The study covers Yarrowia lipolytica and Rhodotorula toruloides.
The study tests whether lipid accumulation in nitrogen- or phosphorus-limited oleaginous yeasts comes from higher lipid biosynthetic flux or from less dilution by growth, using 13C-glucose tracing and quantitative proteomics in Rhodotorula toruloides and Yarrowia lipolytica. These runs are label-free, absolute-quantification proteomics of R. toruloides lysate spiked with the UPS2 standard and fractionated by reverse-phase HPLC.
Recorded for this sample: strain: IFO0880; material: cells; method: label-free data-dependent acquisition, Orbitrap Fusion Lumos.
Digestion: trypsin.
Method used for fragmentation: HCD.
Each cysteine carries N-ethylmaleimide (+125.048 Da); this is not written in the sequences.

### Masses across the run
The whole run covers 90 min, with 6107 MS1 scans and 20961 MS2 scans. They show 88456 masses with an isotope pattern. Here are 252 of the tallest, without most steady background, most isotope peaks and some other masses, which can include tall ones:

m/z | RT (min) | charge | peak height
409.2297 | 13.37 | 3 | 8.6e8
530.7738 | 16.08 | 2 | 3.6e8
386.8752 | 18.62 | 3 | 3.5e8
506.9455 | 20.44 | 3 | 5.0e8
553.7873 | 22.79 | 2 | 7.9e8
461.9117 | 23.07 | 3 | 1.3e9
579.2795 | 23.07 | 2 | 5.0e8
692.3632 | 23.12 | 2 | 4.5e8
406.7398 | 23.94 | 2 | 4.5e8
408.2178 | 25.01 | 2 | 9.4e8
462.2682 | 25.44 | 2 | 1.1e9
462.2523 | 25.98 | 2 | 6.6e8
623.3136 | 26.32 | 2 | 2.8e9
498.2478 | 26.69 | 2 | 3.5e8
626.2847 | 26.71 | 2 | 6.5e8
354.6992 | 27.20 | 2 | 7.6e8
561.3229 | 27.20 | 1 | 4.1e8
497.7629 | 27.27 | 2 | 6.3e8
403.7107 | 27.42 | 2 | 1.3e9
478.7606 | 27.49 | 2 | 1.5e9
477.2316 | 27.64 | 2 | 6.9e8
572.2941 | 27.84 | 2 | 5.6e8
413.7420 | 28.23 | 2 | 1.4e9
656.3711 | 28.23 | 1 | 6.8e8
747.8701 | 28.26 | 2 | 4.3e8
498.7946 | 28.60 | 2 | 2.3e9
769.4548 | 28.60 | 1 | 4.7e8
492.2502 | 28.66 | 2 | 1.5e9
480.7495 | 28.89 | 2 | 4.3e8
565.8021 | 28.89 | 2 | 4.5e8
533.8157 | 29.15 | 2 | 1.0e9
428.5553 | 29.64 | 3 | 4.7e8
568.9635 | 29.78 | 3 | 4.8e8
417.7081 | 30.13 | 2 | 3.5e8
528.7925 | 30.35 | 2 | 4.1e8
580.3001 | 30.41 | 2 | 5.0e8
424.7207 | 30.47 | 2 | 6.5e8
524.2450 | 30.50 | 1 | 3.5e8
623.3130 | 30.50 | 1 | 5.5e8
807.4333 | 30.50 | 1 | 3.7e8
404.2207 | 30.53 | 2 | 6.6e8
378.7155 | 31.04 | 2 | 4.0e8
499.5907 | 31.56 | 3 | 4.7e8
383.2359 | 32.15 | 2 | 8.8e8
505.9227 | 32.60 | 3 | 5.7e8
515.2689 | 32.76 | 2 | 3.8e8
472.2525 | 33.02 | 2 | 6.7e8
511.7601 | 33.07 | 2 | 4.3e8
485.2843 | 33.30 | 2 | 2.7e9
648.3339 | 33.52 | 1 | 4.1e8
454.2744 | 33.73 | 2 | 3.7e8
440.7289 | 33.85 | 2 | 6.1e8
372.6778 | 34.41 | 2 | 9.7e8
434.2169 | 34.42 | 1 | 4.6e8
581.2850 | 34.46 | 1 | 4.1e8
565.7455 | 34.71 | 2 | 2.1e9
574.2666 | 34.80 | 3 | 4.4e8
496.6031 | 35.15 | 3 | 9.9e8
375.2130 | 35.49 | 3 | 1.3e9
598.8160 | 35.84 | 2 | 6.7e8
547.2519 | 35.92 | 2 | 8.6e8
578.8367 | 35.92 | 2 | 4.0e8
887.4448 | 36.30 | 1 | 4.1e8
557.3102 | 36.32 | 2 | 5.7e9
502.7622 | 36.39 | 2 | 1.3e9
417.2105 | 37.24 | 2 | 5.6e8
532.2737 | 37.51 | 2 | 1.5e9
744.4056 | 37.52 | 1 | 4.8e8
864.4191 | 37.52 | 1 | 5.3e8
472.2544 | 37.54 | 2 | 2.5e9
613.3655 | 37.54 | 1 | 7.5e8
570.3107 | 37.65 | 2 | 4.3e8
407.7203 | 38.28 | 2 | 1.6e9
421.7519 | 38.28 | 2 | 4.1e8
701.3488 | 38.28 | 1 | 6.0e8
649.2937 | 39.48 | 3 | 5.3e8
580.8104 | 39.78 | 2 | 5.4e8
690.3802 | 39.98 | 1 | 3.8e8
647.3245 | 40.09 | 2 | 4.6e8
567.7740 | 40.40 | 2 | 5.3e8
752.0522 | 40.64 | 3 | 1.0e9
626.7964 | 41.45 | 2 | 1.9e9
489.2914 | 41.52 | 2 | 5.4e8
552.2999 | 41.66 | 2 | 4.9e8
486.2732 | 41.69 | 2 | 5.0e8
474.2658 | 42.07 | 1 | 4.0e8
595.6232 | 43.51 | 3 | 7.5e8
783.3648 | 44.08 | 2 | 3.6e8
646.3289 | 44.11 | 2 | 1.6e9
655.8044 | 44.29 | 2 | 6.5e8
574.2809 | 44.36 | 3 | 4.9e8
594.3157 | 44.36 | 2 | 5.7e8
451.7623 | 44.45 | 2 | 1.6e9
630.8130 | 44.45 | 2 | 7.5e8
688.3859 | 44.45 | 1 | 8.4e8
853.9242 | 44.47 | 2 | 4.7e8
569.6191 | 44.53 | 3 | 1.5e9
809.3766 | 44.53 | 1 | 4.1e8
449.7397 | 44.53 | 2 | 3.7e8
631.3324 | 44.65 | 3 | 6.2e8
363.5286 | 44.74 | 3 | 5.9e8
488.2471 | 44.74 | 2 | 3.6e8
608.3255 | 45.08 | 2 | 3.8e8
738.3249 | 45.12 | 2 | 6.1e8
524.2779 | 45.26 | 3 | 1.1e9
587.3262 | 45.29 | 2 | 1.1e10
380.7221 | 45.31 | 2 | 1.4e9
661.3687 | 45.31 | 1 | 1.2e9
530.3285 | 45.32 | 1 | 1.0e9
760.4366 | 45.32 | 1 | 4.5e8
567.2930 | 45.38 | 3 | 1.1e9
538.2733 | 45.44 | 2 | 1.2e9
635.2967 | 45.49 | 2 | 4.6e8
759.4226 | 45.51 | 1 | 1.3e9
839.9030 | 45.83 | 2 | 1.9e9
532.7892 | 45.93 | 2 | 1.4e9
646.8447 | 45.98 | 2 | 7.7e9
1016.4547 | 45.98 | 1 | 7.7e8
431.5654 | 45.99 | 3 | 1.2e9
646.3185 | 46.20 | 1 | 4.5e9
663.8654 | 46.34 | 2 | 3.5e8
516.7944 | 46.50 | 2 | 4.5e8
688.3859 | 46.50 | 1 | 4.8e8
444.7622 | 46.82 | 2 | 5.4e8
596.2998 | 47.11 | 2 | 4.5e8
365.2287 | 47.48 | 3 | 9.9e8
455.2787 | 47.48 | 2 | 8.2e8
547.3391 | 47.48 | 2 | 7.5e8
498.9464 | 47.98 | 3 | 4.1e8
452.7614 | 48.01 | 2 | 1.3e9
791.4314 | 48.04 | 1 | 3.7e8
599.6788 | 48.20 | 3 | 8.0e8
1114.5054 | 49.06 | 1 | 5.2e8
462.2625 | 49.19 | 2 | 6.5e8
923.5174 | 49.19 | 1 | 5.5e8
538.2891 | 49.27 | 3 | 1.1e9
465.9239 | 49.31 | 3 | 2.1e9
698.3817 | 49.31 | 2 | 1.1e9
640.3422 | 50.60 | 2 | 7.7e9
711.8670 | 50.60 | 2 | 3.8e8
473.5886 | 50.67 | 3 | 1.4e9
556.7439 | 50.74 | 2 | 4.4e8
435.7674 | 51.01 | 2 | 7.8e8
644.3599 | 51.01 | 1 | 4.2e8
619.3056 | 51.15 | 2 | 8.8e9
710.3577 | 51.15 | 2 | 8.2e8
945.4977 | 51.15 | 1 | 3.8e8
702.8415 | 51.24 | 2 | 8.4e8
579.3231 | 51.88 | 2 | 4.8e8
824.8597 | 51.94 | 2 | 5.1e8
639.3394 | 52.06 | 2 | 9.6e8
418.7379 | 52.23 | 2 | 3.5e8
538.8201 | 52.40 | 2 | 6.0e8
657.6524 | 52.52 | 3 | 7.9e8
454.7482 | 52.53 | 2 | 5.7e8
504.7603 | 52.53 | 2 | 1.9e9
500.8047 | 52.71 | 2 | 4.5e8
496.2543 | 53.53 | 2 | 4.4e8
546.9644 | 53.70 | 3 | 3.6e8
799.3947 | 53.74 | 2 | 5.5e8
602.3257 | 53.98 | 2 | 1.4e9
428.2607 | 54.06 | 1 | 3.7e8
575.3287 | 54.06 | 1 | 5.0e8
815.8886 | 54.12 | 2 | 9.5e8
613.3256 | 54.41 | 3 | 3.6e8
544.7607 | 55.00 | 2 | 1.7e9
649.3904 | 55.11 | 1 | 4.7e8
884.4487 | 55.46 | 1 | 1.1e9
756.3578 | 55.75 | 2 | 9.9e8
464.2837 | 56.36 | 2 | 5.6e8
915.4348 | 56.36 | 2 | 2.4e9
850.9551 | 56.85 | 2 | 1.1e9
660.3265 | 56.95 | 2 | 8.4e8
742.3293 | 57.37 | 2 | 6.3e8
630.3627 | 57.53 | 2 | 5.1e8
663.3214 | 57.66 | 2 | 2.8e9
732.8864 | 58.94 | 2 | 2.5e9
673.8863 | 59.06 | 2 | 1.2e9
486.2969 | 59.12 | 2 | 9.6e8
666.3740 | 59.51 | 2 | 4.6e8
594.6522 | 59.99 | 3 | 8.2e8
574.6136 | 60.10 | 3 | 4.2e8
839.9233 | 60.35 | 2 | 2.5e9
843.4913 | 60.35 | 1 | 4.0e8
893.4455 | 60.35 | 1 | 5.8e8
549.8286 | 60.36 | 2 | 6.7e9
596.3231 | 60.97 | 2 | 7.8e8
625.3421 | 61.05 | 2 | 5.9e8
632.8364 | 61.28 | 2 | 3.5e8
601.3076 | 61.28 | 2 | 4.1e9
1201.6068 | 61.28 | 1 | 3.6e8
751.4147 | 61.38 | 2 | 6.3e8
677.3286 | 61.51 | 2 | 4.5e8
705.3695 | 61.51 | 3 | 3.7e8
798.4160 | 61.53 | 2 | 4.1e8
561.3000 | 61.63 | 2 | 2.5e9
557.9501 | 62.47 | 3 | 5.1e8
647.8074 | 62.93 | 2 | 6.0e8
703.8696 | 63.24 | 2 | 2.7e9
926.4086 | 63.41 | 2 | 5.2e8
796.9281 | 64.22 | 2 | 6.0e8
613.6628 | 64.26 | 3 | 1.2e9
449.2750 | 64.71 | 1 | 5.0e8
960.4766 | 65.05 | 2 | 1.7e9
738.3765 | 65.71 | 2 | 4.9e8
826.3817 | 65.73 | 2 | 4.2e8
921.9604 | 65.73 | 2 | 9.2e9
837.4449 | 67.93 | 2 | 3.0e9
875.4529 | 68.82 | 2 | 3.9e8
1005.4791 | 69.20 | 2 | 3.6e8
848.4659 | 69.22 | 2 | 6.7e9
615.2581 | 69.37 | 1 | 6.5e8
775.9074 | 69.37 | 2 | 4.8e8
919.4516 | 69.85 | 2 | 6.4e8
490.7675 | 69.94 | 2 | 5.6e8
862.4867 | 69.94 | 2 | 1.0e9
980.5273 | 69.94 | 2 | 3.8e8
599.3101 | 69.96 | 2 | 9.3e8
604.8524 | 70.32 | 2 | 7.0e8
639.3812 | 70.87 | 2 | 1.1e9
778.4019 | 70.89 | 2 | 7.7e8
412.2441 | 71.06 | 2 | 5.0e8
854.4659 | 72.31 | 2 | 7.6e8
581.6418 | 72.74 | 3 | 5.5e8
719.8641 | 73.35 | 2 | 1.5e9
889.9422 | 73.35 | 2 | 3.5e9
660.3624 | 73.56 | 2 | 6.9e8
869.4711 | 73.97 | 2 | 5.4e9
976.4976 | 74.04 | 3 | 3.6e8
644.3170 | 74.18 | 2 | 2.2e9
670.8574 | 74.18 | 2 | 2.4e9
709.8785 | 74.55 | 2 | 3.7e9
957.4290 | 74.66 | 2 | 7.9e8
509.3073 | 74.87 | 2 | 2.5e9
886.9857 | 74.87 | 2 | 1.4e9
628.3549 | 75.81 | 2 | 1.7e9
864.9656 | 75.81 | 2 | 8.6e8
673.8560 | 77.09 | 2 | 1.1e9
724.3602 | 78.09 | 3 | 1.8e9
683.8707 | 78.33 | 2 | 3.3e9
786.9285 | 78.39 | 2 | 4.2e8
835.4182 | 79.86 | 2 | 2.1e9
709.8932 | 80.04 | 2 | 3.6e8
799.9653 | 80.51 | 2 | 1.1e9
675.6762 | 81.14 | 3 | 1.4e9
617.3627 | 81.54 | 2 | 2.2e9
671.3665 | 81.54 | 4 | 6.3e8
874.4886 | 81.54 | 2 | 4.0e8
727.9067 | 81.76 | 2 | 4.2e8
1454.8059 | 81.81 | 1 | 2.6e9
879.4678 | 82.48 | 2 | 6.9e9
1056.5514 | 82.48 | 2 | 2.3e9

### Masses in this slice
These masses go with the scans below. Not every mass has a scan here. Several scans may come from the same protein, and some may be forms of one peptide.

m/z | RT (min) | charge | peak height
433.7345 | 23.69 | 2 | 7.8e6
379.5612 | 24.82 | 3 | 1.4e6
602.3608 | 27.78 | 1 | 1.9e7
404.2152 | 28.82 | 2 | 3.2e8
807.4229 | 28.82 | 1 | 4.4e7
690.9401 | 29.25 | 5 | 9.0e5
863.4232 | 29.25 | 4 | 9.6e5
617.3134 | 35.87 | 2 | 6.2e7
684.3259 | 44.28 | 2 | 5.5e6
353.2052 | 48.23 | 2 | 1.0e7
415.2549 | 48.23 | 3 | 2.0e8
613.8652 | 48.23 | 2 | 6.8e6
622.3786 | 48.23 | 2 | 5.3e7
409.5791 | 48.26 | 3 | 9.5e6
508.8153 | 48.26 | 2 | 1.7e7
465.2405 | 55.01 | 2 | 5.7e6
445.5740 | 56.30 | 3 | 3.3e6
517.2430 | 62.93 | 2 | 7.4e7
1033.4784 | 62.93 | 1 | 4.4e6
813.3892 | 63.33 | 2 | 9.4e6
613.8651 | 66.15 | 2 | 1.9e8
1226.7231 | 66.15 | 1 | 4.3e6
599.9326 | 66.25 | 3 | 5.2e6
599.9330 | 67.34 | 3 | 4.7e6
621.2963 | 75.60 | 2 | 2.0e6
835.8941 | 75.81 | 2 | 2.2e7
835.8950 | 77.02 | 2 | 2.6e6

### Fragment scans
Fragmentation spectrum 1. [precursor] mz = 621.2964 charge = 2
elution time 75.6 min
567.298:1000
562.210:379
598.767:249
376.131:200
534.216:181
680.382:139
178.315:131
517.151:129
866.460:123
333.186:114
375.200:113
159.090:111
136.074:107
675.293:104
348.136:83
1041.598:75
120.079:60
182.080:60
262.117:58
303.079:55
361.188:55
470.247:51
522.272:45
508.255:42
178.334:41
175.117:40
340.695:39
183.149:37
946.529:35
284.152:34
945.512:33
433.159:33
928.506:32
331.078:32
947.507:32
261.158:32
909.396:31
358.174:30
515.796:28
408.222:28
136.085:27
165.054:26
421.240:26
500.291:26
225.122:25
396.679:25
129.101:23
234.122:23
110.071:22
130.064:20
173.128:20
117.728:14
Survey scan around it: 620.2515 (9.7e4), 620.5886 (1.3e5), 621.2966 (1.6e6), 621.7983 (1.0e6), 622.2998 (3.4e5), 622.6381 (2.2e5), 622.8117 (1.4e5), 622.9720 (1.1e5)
Ion assignments:
175.117: y(1)
333.186: y(3)
470.247: y(4)
567.298: y(5)
284.152: y(5)++
680.382: y(6)
340.695: y(6)++
866.460: y(7)
376.131: b(2)
562.210: b(3)
675.293: b(4)
909.396: b(6)
348.136: a(2)
534.216: a(3)
110.071: Imm-H
120.079: Imm-F
159.090: Imm-W
Top candidate: CFWLPHGTR
Estimated confidence: 99%

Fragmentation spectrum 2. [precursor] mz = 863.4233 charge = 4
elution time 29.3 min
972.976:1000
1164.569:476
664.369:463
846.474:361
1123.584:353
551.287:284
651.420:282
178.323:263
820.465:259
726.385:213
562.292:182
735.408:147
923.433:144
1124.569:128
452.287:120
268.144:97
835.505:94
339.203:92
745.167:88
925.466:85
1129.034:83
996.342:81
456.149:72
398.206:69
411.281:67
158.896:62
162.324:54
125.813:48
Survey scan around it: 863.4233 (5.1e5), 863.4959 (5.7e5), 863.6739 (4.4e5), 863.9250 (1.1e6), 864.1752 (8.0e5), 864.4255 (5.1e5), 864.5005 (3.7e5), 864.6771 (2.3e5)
Ion assignments:
726.385: y(7)
925.466: y(9)
1123.584: y(11)
562.292: y(11)++
923.433: b(18)++
972.976: b(19)++
1129.034: b(23)++
1164.569: b(24)++
398.206: b(8)-H2O++
339.203: int(AVPA)
Top candidate: SAPHPVHSTAQPSHPENAVPASGAPTAQPGQEAPK
Estimated confidence: 60%
Competing matches: another sequence or form 40%

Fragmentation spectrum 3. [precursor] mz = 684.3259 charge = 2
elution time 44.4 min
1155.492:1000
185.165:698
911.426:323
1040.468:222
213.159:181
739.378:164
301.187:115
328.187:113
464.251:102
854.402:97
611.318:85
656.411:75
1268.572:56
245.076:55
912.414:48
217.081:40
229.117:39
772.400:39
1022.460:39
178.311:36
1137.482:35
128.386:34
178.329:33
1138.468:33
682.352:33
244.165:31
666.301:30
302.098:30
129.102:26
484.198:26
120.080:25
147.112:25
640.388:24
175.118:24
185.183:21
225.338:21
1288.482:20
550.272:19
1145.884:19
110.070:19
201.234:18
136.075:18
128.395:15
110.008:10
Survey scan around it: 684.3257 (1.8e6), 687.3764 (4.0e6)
Ion assignments:
147.112: y(1)
244.165: y(2)
301.187: y(3)
464.251: y(4)
611.318: y(5)
682.352: y(6)
739.378: y(7)
854.402: y(8)
911.426: y(9)
1040.468: y(10)
1155.492: y(11)
1268.572: y(12)
213.159: b(2)
328.187: b(3)
129.102: y(1)-H2O
1022.460: y(10)-H2O
1137.482: y(11)-H2O
1138.468: y(11)-NH3
185.165: a(2)
217.081: int(DE-CO)
229.117: int(ID)
245.076: int(DE)
302.098: int(DEG)
120.080: Imm-F
136.075: Imm-Y
Top candidate: VIDEGDGAFYGPK
Estimated confidence: 99%

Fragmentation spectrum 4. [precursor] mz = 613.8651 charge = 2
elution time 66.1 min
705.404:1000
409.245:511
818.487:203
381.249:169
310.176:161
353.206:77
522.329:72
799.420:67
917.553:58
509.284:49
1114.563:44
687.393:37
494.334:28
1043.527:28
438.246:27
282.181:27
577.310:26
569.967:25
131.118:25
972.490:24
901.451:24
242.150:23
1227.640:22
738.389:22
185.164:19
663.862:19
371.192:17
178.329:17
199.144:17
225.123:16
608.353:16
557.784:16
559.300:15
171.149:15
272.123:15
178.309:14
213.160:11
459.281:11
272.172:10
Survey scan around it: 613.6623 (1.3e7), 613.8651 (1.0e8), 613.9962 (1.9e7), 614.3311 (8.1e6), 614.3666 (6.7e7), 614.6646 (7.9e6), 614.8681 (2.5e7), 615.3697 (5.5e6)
Ion assignments:
438.246: y(4)
509.284: y(5)
608.353: y(6)
705.404: y(7)
353.206: y(7)++
818.487: y(8)
917.553: y(9)
459.281: y(9)++
310.176: b(3)
409.245: b(4)
522.329: b(5)
282.181: a(3)
381.249: a(4)
494.334: a(5)
171.149: int(VV-CO)
185.164: int(VI-CO)
199.144: int(VV)
213.160: int(VI)
559.300: int(PVAGPH)
Top candidate: (-17.03)-QVVVIPVAGPHK
Estimated confidence: 99%
Probable second peptide in the scan: LQGDVVLAAAYSHELPR, charge 3, m/z 613.66; its peaks: b(2) 242.150, y(2) 272.172, y(6) 738.389, y(7) 901.451, y(8) 972.490, y(9) 1043.527, y(10) 1114.563

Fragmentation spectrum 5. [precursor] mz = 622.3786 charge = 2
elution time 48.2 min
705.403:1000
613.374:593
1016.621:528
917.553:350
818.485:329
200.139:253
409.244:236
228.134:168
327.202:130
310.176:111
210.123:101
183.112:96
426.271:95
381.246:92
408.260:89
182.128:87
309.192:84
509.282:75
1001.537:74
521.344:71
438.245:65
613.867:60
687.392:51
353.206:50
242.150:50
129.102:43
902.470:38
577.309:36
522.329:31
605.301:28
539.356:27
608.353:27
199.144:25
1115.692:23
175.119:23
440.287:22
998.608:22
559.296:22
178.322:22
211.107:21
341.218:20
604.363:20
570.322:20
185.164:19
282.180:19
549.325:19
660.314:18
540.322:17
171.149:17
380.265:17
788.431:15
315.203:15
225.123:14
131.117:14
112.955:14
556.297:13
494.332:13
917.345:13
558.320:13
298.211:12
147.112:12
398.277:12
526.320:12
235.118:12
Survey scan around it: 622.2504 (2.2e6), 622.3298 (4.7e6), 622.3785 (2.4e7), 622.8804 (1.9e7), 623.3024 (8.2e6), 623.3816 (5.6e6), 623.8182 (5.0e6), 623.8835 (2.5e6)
Against scan 4, this peptide measures about 17.03 Da heavier. Recurring here: that scan's y(4), y(5), y(6), y(7), y(7)++, y(8) and y(9). Moved by the same mass: scan 4's b(3) to 327.202, b(4) to 426.271, b(5) to 539.356.
Ion assignments:
147.112: y(1)
438.245: y(4)
509.282: y(5)
608.353: y(6)
705.403: y(7)
353.206: y(7)++
818.485: y(8)
917.553: y(9)
1016.621: y(10)
1115.692: y(11)
228.134: b(2)
327.202: b(3)
426.271: b(4)
539.356: b(5)
549.325: b(11)++
129.102: y(1)-H2O
210.123: b(2)-H2O
211.107: b(2)-NH3
309.192: b(3)-H2O
310.176: b(3)-NH3
408.260: b(4)-H2O
409.244: b(4)-NH3
521.344: b(5)-H2O
522.329: b(5)-NH3
540.322: b(11)-H2O++
200.139: a(2)
398.277: a(4)
613.374: parent-H2O++
613.867: parent-NH3++
171.149: int(VV-CO)
199.144: int(VV)
235.118: int(PH)
298.211: int(VVV)
381.246: int(IPVA)
559.296: int(PVAGPH)
Top candidate: QVVVIPVAGPHK
Estimated confidence: 99%

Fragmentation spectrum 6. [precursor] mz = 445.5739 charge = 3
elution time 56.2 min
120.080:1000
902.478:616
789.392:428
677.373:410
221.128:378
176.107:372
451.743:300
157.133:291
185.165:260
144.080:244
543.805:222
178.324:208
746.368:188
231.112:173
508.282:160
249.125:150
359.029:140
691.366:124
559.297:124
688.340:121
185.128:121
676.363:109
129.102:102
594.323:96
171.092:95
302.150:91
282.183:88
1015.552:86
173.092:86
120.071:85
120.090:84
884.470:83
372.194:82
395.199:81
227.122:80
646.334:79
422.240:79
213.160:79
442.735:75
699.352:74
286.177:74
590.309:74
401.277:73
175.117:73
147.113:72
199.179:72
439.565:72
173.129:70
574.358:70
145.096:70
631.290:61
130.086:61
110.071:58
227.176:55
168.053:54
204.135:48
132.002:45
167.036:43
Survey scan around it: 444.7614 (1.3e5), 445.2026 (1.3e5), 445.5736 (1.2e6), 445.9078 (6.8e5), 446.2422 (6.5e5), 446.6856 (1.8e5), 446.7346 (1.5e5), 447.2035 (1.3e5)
Ion assignments:
147.113: y(1)
204.135: y(2)
422.240: y(4)
559.297: y(5)
688.340: y(6)
789.392: y(7)
395.199: y(7)++
902.478: y(8)
451.743: y(8)++
1015.552: y(9)
508.282: y(9)++
543.805: y(10)++
594.323: y(11)++
249.125: b(2)
129.102: y(1)-H2O
130.086: y(1)-NH3
884.470: y(8)-H2O
442.735: y(8)-H2O++
231.112: b(2)-H2O
302.150: b(3)-H2O
221.128: a(2)
439.565: parent-H2O+++
145.096: int(TA-CO)
157.133: int(AI-CO)
173.092: int(TA)
185.128: int(AI)
199.179: int(IL-CO)
227.176: int(IL)
286.177: int(TAI)
110.071: Imm-H
120.080: Imm-F
Top candidate: FTAILTEHFAGK
Estimated confidence: 99%

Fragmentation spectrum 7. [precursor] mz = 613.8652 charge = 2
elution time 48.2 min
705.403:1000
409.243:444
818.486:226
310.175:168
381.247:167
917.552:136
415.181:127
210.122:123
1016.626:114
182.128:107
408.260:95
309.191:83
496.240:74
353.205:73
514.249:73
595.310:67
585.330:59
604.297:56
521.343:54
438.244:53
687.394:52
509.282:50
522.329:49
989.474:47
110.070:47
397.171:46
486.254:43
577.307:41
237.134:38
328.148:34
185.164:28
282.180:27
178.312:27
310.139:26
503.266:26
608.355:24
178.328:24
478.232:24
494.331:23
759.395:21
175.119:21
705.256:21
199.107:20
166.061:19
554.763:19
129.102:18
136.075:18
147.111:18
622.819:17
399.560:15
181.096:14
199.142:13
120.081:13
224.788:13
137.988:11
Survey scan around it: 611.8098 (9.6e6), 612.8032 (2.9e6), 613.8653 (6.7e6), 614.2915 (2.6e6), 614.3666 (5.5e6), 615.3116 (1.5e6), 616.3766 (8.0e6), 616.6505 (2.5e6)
The same precursor as scan 4, but 18 min earlier. Shared peaks include that scan's b(5), y(4), y(5), y(6), y(7), y(7)++, y(8) and y(9).
Ion assignments:
147.111: y(1)
438.244: y(4)
509.282: y(5)
608.355: y(6)
705.403: y(7)
353.205: y(7)++
818.486: y(8)
917.552: y(9)
1016.626: y(10)
310.175: b(3)
409.243: b(4)
522.329: b(5)
129.102: y(1)-H2O
282.180: a(3)
381.247: a(4)
494.331: a(5)
199.142: int(VV)
110.070: Imm-H
Top candidate: (-17.03)-QVVVIPVAGPHK
Estimated confidence: 99%

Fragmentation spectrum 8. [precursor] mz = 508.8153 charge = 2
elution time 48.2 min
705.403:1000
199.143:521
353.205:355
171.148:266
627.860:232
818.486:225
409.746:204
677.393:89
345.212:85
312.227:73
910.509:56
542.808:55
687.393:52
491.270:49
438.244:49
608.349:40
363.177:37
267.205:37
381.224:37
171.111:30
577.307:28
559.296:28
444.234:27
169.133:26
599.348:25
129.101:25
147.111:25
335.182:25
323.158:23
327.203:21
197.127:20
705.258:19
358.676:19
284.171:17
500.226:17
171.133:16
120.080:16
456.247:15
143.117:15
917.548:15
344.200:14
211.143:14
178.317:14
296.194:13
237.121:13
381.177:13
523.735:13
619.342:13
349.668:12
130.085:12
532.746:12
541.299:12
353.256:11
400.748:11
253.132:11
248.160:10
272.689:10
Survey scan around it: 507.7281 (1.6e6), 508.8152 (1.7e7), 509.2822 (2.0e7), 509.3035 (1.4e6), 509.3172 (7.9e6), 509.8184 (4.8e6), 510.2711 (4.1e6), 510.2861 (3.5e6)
Against scan 5, the neutral mass is about 227.13 Da lighter. The two peak together, so the shorter may have broken off the longer in the ion source. Shared peaks include scan 5's y(1), y(4), y(6), y(7), y(7)++, y(8) and y(9). Shifted by that mass: scan 5's b(4) to 199.143 (b(2) here), b(5) to 312.227 (b(3) here).
Ion assignments:
147.111: y(1)
284.171: y(2)
381.224: y(3)
438.244: y(4)
608.349: y(6)
705.403: y(7)
353.205: y(7)++
818.486: y(8)
409.746: y(8)++
917.548: y(9)
199.143: b(2)
312.227: b(3)
129.101: y(1)-H2O
130.085: y(1)-NH3
171.148: a(2)
143.117: int(VA-CO)
169.133: int(PV-CO)
171.111: int(VA)
197.127: int(PV)
211.143: int(IP)
363.177: int(AGPH)
559.296: int(PVAGPH)
Top candidate: VVIPVAGPHK
Estimated confidence: 99%

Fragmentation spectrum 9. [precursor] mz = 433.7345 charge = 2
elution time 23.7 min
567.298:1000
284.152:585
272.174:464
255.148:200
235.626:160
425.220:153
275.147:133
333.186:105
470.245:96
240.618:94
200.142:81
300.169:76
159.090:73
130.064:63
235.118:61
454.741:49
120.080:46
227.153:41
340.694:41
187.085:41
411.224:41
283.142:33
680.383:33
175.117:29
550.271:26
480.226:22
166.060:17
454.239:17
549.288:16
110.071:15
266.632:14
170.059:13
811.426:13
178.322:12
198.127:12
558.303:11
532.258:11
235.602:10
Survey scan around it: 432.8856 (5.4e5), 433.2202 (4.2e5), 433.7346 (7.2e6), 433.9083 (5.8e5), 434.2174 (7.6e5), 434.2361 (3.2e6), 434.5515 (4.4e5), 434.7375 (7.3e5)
Compared with scan 1, the neutral mass is about 375.12 Da lighter. Recurring here: scan 1's y(1), y(3), y(4), y(5), y(5)++, y(6) and y(6)++. Moved by the same mass: scan 1's b(4) to 300.169 (b(2) here).
Ion assignments:
175.117: y(1)
333.186: y(3)
470.245: y(4)
235.626: y(4)++
567.298: y(5)
284.152: y(5)++
680.383: y(6)
340.694: y(6)++
300.169: b(2)
549.288: y(5)-H2O
550.271: y(5)-NH3
275.147: y(5)-H2O++
272.174: a(2)
425.220: parent-NH3++
235.118: int(PH)
110.071: Imm-H
159.090: Imm-W
Top candidate: WLPHGTR
Estimated confidence: 99%

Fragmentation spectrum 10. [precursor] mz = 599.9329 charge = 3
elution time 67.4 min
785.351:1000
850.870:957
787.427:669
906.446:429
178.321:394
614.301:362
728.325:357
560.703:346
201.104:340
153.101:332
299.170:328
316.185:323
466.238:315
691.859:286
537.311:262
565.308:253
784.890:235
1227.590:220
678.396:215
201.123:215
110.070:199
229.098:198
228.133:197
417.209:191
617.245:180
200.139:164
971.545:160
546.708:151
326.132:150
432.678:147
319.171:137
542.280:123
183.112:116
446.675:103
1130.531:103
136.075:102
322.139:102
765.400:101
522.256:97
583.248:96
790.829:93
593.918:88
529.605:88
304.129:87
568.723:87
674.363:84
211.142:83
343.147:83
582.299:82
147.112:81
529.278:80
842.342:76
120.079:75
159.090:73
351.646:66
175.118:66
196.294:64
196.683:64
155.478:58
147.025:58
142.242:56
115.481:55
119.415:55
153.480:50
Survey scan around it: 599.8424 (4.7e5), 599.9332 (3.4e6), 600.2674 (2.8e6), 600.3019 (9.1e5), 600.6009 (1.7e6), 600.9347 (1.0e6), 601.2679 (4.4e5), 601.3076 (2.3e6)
Ion assignments:
175.118: y(1)
319.171: y(3)
466.238: y(4)
565.308: y(5)
678.396: y(6)
906.446: y(7)
522.256: y(8)++
1130.531: y(9)
1227.590: y(10)
614.301: y(10)++
728.325: y(11)++
785.351: y(12)++
850.870: y(13)++
229.098: b(2)
343.147: b(3)
446.675: b(7)++
560.703: b(8)++
617.245: b(9)++
842.342: y(13)-NH3++
201.104: a(2)
110.070: Imm-H
120.079: Imm-F
Top candidate: PMNCPSHCLVFGSR
Estimated confidence: 99%

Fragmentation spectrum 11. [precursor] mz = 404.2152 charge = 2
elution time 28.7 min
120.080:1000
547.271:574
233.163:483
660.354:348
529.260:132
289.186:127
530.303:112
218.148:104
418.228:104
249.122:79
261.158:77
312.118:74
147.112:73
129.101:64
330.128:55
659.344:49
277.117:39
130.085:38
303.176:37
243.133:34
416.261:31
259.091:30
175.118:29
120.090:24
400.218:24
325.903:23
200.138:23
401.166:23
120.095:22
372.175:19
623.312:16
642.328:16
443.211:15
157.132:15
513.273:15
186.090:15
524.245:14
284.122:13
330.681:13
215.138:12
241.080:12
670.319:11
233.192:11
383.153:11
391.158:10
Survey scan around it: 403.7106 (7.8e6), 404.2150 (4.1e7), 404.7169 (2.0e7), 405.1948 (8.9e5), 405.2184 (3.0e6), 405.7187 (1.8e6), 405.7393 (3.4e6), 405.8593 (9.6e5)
Ion assignments:
147.112: y(1)
218.148: y(2)
289.186: y(3)
418.228: y(4)
547.271: y(5)
660.354: y(6)
330.681: y(6)++
261.158: b(2)
129.101: y(1)-H2O
130.085: y(1)-NH3
200.138: y(2)-H2O
400.218: y(4)-H2O
529.260: y(5)-H2O
233.163: a(2)
215.138: int(LE-CO)
241.080: int(EE-H2O)
243.133: int(LE)
259.091: int(EE)
312.118: int(EEA-H2O)
330.128: int(EEA)
372.175: int(LEE)
401.166: int(EEAA)
443.211: int(LEEA)
120.080: Imm-F
Top candidate: FLEEAAK
Estimated confidence: 99%
Probable second peptide in the scan: FENLGAR, charge 2, m/z 403.71; its peaks: y(1) 175.118, b(2) 277.117, y(3) 303.176, b(3) 391.158, y(4) 416.261, y(5) 530.303, y(6) 659.344

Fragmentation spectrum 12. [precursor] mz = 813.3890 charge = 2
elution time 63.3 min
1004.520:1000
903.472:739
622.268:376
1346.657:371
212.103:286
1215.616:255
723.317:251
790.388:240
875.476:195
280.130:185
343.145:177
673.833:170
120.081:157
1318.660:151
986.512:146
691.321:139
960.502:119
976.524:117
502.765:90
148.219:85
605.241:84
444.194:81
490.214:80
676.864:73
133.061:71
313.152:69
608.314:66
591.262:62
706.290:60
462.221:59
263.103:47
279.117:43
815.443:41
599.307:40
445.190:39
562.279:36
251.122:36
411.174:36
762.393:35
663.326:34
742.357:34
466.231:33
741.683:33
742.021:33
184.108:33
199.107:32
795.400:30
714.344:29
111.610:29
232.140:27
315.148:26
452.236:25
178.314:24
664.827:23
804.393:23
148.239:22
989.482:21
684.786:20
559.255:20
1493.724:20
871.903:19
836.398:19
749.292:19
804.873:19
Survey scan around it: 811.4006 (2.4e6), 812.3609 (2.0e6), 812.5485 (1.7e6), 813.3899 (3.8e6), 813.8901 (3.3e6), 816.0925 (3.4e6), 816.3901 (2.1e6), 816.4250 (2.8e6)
Ion assignments:
133.061: y(1)
280.130: y(2)
411.174: y(3)
622.268: y(5)
723.317: y(6)
836.398: y(7)
562.279: b(4)
691.321: b(5)
790.388: b(6)
903.472: b(7)
452.236: b(7)++
1004.520: b(8)
502.765: b(8)++
1215.616: b(10)
608.314: b(10)++
1346.657: b(11)
673.833: b(11)++
1493.724: b(12)
263.103: y(2)-NH3
605.241: y(5)-NH3
706.290: y(6)-NH3
986.512: b(8)-H2O
599.307: b(10)-H2O++
664.827: b(11)-H2O++
663.326: a(5)
762.393: a(6)
875.476: a(7)
976.524: a(8)
1318.660: a(11)
804.393: parent-H2O++
804.873: parent-NH3++
184.108: int(PN-CO)
199.107: int(TP)
212.103: int(PN)
251.122: int(MF-CO)
279.117: int(MF)
313.152: int(TPN)
343.145: int(PNM)
444.194: int(TPNM)
490.214: int(PNMF)
120.081: Imm-F
Top candidate: RNYQEVITPNMFN
Estimated confidence: 99%

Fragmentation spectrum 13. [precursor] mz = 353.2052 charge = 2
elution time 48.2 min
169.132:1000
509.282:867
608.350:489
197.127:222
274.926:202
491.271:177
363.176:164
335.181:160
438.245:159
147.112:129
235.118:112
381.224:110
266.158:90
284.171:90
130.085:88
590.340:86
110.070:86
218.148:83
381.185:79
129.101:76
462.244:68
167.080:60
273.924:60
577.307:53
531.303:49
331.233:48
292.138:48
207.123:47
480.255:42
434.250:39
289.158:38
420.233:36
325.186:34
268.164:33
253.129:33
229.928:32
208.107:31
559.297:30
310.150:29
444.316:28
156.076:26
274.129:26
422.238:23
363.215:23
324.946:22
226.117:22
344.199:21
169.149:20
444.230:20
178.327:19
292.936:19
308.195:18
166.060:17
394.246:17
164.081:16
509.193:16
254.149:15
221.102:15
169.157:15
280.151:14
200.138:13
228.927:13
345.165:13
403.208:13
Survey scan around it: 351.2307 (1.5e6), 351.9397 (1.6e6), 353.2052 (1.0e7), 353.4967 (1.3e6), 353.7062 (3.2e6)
Compared with scan 8, this peptide measures about 311.22 Da lighter. The two peak together, so the shorter may have broken off the longer in the ion source. The peaks in common include scan 8's y(1), y(2), y(3), y(4) and y(6).
Ion assignments:
147.112: y(1)
284.171: y(2)
381.224: y(3)
438.245: y(4)
509.282: y(5)
608.350: y(6)
197.127: b(2)
268.164: b(3)
325.186: b(4)
422.238: b(5)
559.297: b(6)
280.151: b(6)++
129.101: y(1)-H2O
130.085: y(1)-NH3
266.158: y(2)-H2O
363.215: y(3)-H2O
420.233: y(4)-H2O
169.132: a(2)
394.246: a(5)
531.303: a(6)
344.199: parent-H2O++
207.123: int(PH-CO)
226.117: int(AGP)
235.118: int(PH)
292.138: int(GPH)
363.176: int(AGPH)
110.070: Imm-H
Top candidate: PVAGPHK
Estimated confidence: 99%

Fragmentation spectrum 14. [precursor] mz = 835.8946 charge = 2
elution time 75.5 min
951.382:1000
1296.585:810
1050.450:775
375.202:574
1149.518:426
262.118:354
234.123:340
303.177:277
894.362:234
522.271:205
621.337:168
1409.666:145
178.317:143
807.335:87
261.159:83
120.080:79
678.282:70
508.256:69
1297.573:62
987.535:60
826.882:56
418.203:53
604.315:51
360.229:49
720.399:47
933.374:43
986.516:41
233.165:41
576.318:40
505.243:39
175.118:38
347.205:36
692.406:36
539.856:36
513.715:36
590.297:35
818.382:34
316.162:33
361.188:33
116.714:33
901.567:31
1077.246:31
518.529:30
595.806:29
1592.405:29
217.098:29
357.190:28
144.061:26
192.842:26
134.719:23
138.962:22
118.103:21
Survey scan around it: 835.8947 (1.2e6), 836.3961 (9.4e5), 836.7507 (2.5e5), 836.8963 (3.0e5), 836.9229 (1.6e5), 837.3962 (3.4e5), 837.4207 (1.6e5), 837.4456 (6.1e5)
Ion assignments:
175.118: y(1)
303.177: y(2)
418.203: y(3)
678.282: y(5)
807.335: y(6)
894.362: y(7)
951.382: y(8)
1050.450: y(9)
1149.518: y(10)
1296.585: y(11)
1409.666: y(12)
262.118: b(2)
375.202: b(3)
522.271: b(4)
621.337: b(5)
720.399: b(6)
933.374: y(8)-H2O
357.190: b(3)-H2O
505.243: b(4)-NH3
604.315: b(5)-NH3
234.123: a(2)
347.205: a(3)
826.882: parent-H2O++
233.165: int(FI-CO)
261.159: int(FI)
360.229: int(IFV)
120.080: Imm-F
Top candidate: NFIFVVGSEEMDQR
Estimated confidence: 99%

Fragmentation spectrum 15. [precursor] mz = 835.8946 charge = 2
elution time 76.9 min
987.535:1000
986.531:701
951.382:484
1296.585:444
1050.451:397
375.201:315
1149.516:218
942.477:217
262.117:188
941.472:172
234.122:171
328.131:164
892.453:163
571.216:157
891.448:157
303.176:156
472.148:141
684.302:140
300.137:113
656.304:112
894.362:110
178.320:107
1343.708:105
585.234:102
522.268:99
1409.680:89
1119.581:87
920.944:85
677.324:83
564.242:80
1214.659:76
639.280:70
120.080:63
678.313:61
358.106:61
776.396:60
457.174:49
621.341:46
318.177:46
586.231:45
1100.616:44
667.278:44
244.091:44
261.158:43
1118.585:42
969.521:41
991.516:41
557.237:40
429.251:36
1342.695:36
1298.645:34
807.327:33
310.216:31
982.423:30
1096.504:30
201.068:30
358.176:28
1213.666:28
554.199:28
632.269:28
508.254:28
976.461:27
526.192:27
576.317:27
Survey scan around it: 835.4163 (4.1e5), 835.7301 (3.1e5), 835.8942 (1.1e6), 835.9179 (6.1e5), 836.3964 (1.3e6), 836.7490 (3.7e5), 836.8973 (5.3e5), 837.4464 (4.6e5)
The same precursor as scan 14. The peaks in common include scan 14's y(2), y(6), y(7), y(8), y(9), y(10), y(11) and y(12).
Ion assignments:
303.176: y(2)
807.327: y(6)
894.362: y(7)
951.382: y(8)
1050.451: y(9)
1149.516: y(10)
1296.585: y(11)
1409.680: y(12)
262.117: b(2)
375.201: b(3)
522.268: b(4)
621.341: b(5)
358.176: b(3)-NH3
976.461: b(9)-NH3
234.122: a(2)
120.080: Imm-F
Top candidate: NFIFVVGSEEMDQR
Estimated confidence: 99%

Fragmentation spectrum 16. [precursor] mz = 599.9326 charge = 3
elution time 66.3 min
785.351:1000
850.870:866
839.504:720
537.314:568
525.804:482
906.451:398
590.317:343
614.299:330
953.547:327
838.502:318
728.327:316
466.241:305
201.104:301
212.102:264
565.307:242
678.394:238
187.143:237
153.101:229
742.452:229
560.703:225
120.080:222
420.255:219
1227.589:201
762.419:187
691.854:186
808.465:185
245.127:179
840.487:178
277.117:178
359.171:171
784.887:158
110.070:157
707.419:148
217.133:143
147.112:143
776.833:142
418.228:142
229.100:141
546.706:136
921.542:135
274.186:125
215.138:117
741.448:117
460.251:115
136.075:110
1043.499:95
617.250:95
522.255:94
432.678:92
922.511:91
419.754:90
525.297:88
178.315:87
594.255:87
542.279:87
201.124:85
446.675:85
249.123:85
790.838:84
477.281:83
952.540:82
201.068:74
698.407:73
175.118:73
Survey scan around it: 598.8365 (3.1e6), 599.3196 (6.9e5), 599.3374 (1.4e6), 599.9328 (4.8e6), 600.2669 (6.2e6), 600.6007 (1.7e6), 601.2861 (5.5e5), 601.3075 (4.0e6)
Same precursor as scan 10. Shared peaks include that scan's y(6), y(7), y(8)++, y(10), y(10)++, y(11)++, y(12)++ and y(13)++.
Ion assignments:
175.118: y(1)
466.241: y(4)
565.307: y(5)
678.394: y(6)
906.451: y(7)
1043.499: y(8)
522.255: y(8)++
1227.589: y(10)
614.299: y(10)++
728.327: y(11)++
785.351: y(12)++
850.870: y(13)++
229.100: b(2)
446.675: b(7)++
560.703: b(8)++
617.250: b(9)++
245.127: y(2)-NH3
776.833: y(12)-NH3++
201.104: a(2)
594.255: parent-NH3+++
110.070: Imm-H
120.080: Imm-F
Top candidate: PMNCPSHCLVFGSR
Estimated confidence: 99%

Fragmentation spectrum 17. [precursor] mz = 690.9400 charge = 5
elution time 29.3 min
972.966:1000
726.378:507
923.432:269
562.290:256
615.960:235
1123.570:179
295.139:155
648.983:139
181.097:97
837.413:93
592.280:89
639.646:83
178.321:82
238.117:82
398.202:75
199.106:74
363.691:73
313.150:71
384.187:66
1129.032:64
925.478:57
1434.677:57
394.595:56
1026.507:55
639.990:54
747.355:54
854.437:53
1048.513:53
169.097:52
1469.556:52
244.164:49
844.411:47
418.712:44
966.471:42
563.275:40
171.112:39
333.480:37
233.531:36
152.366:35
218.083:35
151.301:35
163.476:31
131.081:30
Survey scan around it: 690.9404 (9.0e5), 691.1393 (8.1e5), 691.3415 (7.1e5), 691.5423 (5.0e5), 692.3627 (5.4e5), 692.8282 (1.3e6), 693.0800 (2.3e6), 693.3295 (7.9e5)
Ion assignments:
244.164: y(2)
854.437: y(8)
925.478: y(9)
1026.507: y(10)
1123.570: y(11)
562.290: y(11)++
726.378: b(7)
363.691: b(7)++
1434.677: b(14)
592.280: b(17)+++
923.432: b(18)++
615.960: b(18)+++
972.966: b(19)++
648.983: b(19)+++
1129.032: b(23)++
837.413: y(8)-NH3
418.712: y(8)-H2O++
238.117: b(3)-H2O
398.202: b(8)-H2O++
1048.513: b(21)-NH3++
131.081: a(2)
169.097: int(AP)
171.112: int(AV)
181.097: int(PT-H2O)
199.106: int(PT)
295.139: int(QPS-H2O)
313.150: int(QPS)
384.187: int(AQPS)
Top candidate: SAPHPVHSTAQPSHPENAVPASGAPTAQPGQEAPK
Estimated confidence: 90%

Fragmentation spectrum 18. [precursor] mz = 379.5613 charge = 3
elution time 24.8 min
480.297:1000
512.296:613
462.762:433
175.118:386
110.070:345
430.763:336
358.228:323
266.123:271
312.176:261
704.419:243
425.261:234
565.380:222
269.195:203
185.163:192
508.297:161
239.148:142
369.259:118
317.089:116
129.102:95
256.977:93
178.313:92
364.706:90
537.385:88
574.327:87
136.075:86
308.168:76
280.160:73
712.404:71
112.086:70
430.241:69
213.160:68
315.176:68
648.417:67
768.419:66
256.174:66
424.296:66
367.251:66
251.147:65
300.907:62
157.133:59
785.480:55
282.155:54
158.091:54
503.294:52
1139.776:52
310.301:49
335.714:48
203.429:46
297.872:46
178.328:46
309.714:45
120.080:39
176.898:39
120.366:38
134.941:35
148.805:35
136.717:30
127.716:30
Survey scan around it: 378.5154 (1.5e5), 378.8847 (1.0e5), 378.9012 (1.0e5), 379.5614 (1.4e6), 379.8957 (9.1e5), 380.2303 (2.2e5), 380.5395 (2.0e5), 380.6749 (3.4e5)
Ion assignments:
175.118: y(1)
312.176: y(2)
425.261: y(3)
768.419: y(6)
462.762: y(7)++
512.296: y(8)++
213.160: b(2)
369.259: b(3)
565.380: b(5)
158.091: y(1)-NH3
508.297: y(4)-CH4SO
704.419: y(6)-CH4SO
430.763: y(7)-CH4SO++
480.297: y(8)-CH4SO++
648.417: b(6)-CH4SO
185.163: a(2)
537.385: a(5)
358.228: parent-CH4SO+++
110.070: Imm-H
112.086: Imm-R-NH3
Top candidate: LVRPVM(+15.99)IHR
Estimated confidence: 99%

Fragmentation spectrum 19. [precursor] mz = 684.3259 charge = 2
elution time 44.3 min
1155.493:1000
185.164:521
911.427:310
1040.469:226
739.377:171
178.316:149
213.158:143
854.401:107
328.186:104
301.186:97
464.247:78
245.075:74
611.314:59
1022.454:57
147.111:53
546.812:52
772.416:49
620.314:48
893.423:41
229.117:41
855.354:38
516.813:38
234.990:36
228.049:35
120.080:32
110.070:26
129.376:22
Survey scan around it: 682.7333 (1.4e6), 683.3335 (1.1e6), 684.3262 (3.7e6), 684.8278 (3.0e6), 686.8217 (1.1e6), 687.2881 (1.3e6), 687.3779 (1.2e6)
The same precursor as scan 3 and at about the same time. Shared peaks include scan 3's y(3), y(4), y(5), y(7), y(8), y(9), y(10) and y(11).
Ion assignments:
147.111: y(1)
301.186: y(3)
464.247: y(4)
611.314: y(5)
739.377: y(7)
854.401: y(8)
911.427: y(9)
1040.469: y(10)
1155.493: y(11)
213.158: b(2)
328.186: b(3)
893.423: y(9)-H2O
1022.454: y(10)-H2O
185.164: a(2)
229.117: int(ID)
245.075: int(DE)
120.080: Imm-F
Top candidate: VIDEGDGAFYGPK
Estimated confidence: 99%

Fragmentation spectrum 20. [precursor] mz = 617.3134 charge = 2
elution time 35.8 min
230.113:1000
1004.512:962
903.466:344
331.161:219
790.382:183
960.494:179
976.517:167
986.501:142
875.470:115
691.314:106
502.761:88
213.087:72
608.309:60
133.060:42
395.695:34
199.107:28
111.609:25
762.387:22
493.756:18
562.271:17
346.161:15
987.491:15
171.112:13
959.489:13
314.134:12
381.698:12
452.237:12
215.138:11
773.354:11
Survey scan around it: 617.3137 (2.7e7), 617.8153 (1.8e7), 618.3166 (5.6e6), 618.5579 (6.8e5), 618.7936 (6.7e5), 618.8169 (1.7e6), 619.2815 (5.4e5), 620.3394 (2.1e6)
Relative to scan 12, the neutral mass is about 392.15 Da lighter. The peaks in common include scan 12's b(4), b(5), b(6), b(7), b(7)++, b(8), b(8)++ and y(1). Shifted by that mass: scan 12's y(5) to 230.113 (y(2) here), y(6) to 331.161 (y(3) here).
Ion assignments:
133.060: y(1)
230.113: y(2)
331.161: y(3)
562.271: b(4)
691.314: b(5)
346.161: b(5)++
790.382: b(6)
395.695: b(6)++
903.466: b(7)
452.237: b(7)++
1004.512: b(8)
502.761: b(8)++
213.087: y(2)-NH3
314.134: y(3)-NH3
773.354: b(6)-NH3
986.501: b(8)-H2O
987.491: b(8)-NH3
493.756: b(8)-H2O++
762.387: a(6)
875.470: a(7)
976.517: a(8)
608.309: parent-H2O++
171.112: int(TP-CO)
199.107: int(TP)
215.138: int(IT)
Top candidate: RNYQEVITPN
Estimated confidence: 99%

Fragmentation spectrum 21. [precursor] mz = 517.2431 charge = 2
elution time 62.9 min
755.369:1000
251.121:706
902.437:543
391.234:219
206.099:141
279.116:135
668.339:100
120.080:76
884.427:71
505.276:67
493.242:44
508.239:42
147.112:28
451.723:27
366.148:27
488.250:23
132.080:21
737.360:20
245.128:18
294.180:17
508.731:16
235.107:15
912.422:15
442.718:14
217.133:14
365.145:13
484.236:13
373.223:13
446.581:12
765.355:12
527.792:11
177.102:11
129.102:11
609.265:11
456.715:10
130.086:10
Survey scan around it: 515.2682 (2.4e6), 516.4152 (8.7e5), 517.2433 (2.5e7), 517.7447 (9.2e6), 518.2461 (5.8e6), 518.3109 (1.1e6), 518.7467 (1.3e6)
Ion assignments:
147.112: y(1)
294.180: y(2)
391.234: y(3)
505.276: y(4)
668.339: y(5)
755.369: y(6)
902.437: y(7)
451.723: y(7)++
279.116: b(2)
366.148: b(3)
129.102: y(1)-H2O
130.086: y(1)-NH3
373.223: y(3)-H2O
488.250: y(4)-NH3
737.360: y(6)-H2O
884.427: y(7)-H2O
442.718: y(7)-H2O++
251.121: a(2)
508.239: parent-H2O++
508.731: parent-NH3++
217.133: int(PF-CO)
235.107: int(FS)
245.128: int(PF)
365.145: int(SYN)
120.080: Imm-F
Top candidate: MFSYNPFK
Estimated confidence: 99%

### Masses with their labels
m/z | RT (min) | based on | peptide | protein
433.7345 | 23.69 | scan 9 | WLPHGTR | Threonine--tRNA ligase, cytoplasmic (A0A2T0A512)
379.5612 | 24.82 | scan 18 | LVRPVM(+15.99)IHR | Threonine--tRNA ligase, cytoplasmic (A0A2T0A512)
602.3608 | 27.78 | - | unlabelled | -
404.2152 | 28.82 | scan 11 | FLEEAAK | Threonine--tRNA ligase, cytoplasmic (A0A2T0A512)
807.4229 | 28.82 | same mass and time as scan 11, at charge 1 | FLEEAAK | Threonine--tRNA ligase, cytoplasmic (A0A2T0A512)
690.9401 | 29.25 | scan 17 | SAPHPVHSTAQPSHPENAVPASGAPTAQPGQEAPK | Threonine--tRNA ligase, cytoplasmic (A0A2T0A512)
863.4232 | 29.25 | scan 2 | SAPHPVHSTAQPSHPENAVPASGAPTAQPGQEAPK (uncertain) | Threonine--tRNA ligase, cytoplasmic (A0A2T0A512), if the peptide is right
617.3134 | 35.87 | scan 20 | RNYQEVITPN | Threonine--tRNA ligase, cytoplasmic (A0A2T0A512)
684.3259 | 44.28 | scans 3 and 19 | VIDEGDGAFYGPK | Threonine--tRNA ligase, cytoplasmic (A0A2T0A512)
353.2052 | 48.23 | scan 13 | PVAGPHK | Threonine--tRNA ligase, cytoplasmic (A0A2T0A512)
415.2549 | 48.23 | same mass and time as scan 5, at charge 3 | QVVVIPVAGPHK | Threonine--tRNA ligase, cytoplasmic (A0A2T0A512)
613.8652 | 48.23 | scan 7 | (-17.03)-QVVVIPVAGPHK | Threonine--tRNA ligase, cytoplasmic (A0A2T0A512)
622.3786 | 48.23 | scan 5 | QVVVIPVAGPHK | Threonine--tRNA ligase, cytoplasmic (A0A2T0A512)
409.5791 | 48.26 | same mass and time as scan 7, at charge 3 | (-17.03)-QVVVIPVAGPHK | Threonine--tRNA ligase, cytoplasmic (A0A2T0A512)
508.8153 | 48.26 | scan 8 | VVIPVAGPHK | Threonine--tRNA ligase, cytoplasmic (A0A2T0A512)
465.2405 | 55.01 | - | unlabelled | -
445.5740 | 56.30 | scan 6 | FTAILTEHFAGK | Threonine--tRNA ligase, cytoplasmic (A0A2T0A512)
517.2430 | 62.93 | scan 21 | MFSYNPFK | Threonine--tRNA ligase, cytoplasmic (A0A2T0A512)
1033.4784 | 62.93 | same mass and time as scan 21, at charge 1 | MFSYNPFK | Threonine--tRNA ligase, cytoplasmic (A0A2T0A512)
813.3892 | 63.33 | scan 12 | RNYQEVITPNMFN | Threonine--tRNA ligase, cytoplasmic (A0A2T0A512)
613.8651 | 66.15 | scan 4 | (-17.03)-QVVVIPVAGPHK | Threonine--tRNA ligase, cytoplasmic (A0A2T0A512)
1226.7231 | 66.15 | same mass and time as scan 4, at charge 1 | (-17.03)-QVVVIPVAGPHK | Threonine--tRNA ligase, cytoplasmic (A0A2T0A512)
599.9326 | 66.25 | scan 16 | PMNCPSHCLVFGSR | Threonine--tRNA ligase, cytoplasmic (A0A2T0A512)
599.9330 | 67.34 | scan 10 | PMNCPSHCLVFGSR | Threonine--tRNA ligase, cytoplasmic (A0A2T0A512)
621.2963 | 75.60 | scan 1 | CFWLPHGTR | Threonine--tRNA ligase, cytoplasmic (A0A2T0A512)
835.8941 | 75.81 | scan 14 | NFIFVVGSEEMDQR | Threonine--tRNA ligase, cytoplasmic (A0A2T0A512)
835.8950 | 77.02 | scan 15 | NFIFVVGSEEMDQR | Threonine--tRNA ligase, cytoplasmic (A0A2T0A512)

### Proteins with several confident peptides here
- Scans 1, 3, 4, 5, 6, 7, 8, 9, 10, 11, 12, 13, 14, 15, 16, 17, 18, 19, 20 and 21: 15 peptides of Threonine--tRNA ligase, cytoplasmic (AAT19DRAFT_15848, A0A2T0A512). These scans cover residues 43-77, 276-283, 362-368, 391-399, 415-427, 458-471, 580-592, 638-646, 655-666, 675-686 and 725-738 of its 781 residues. Scan 2 may belong here too.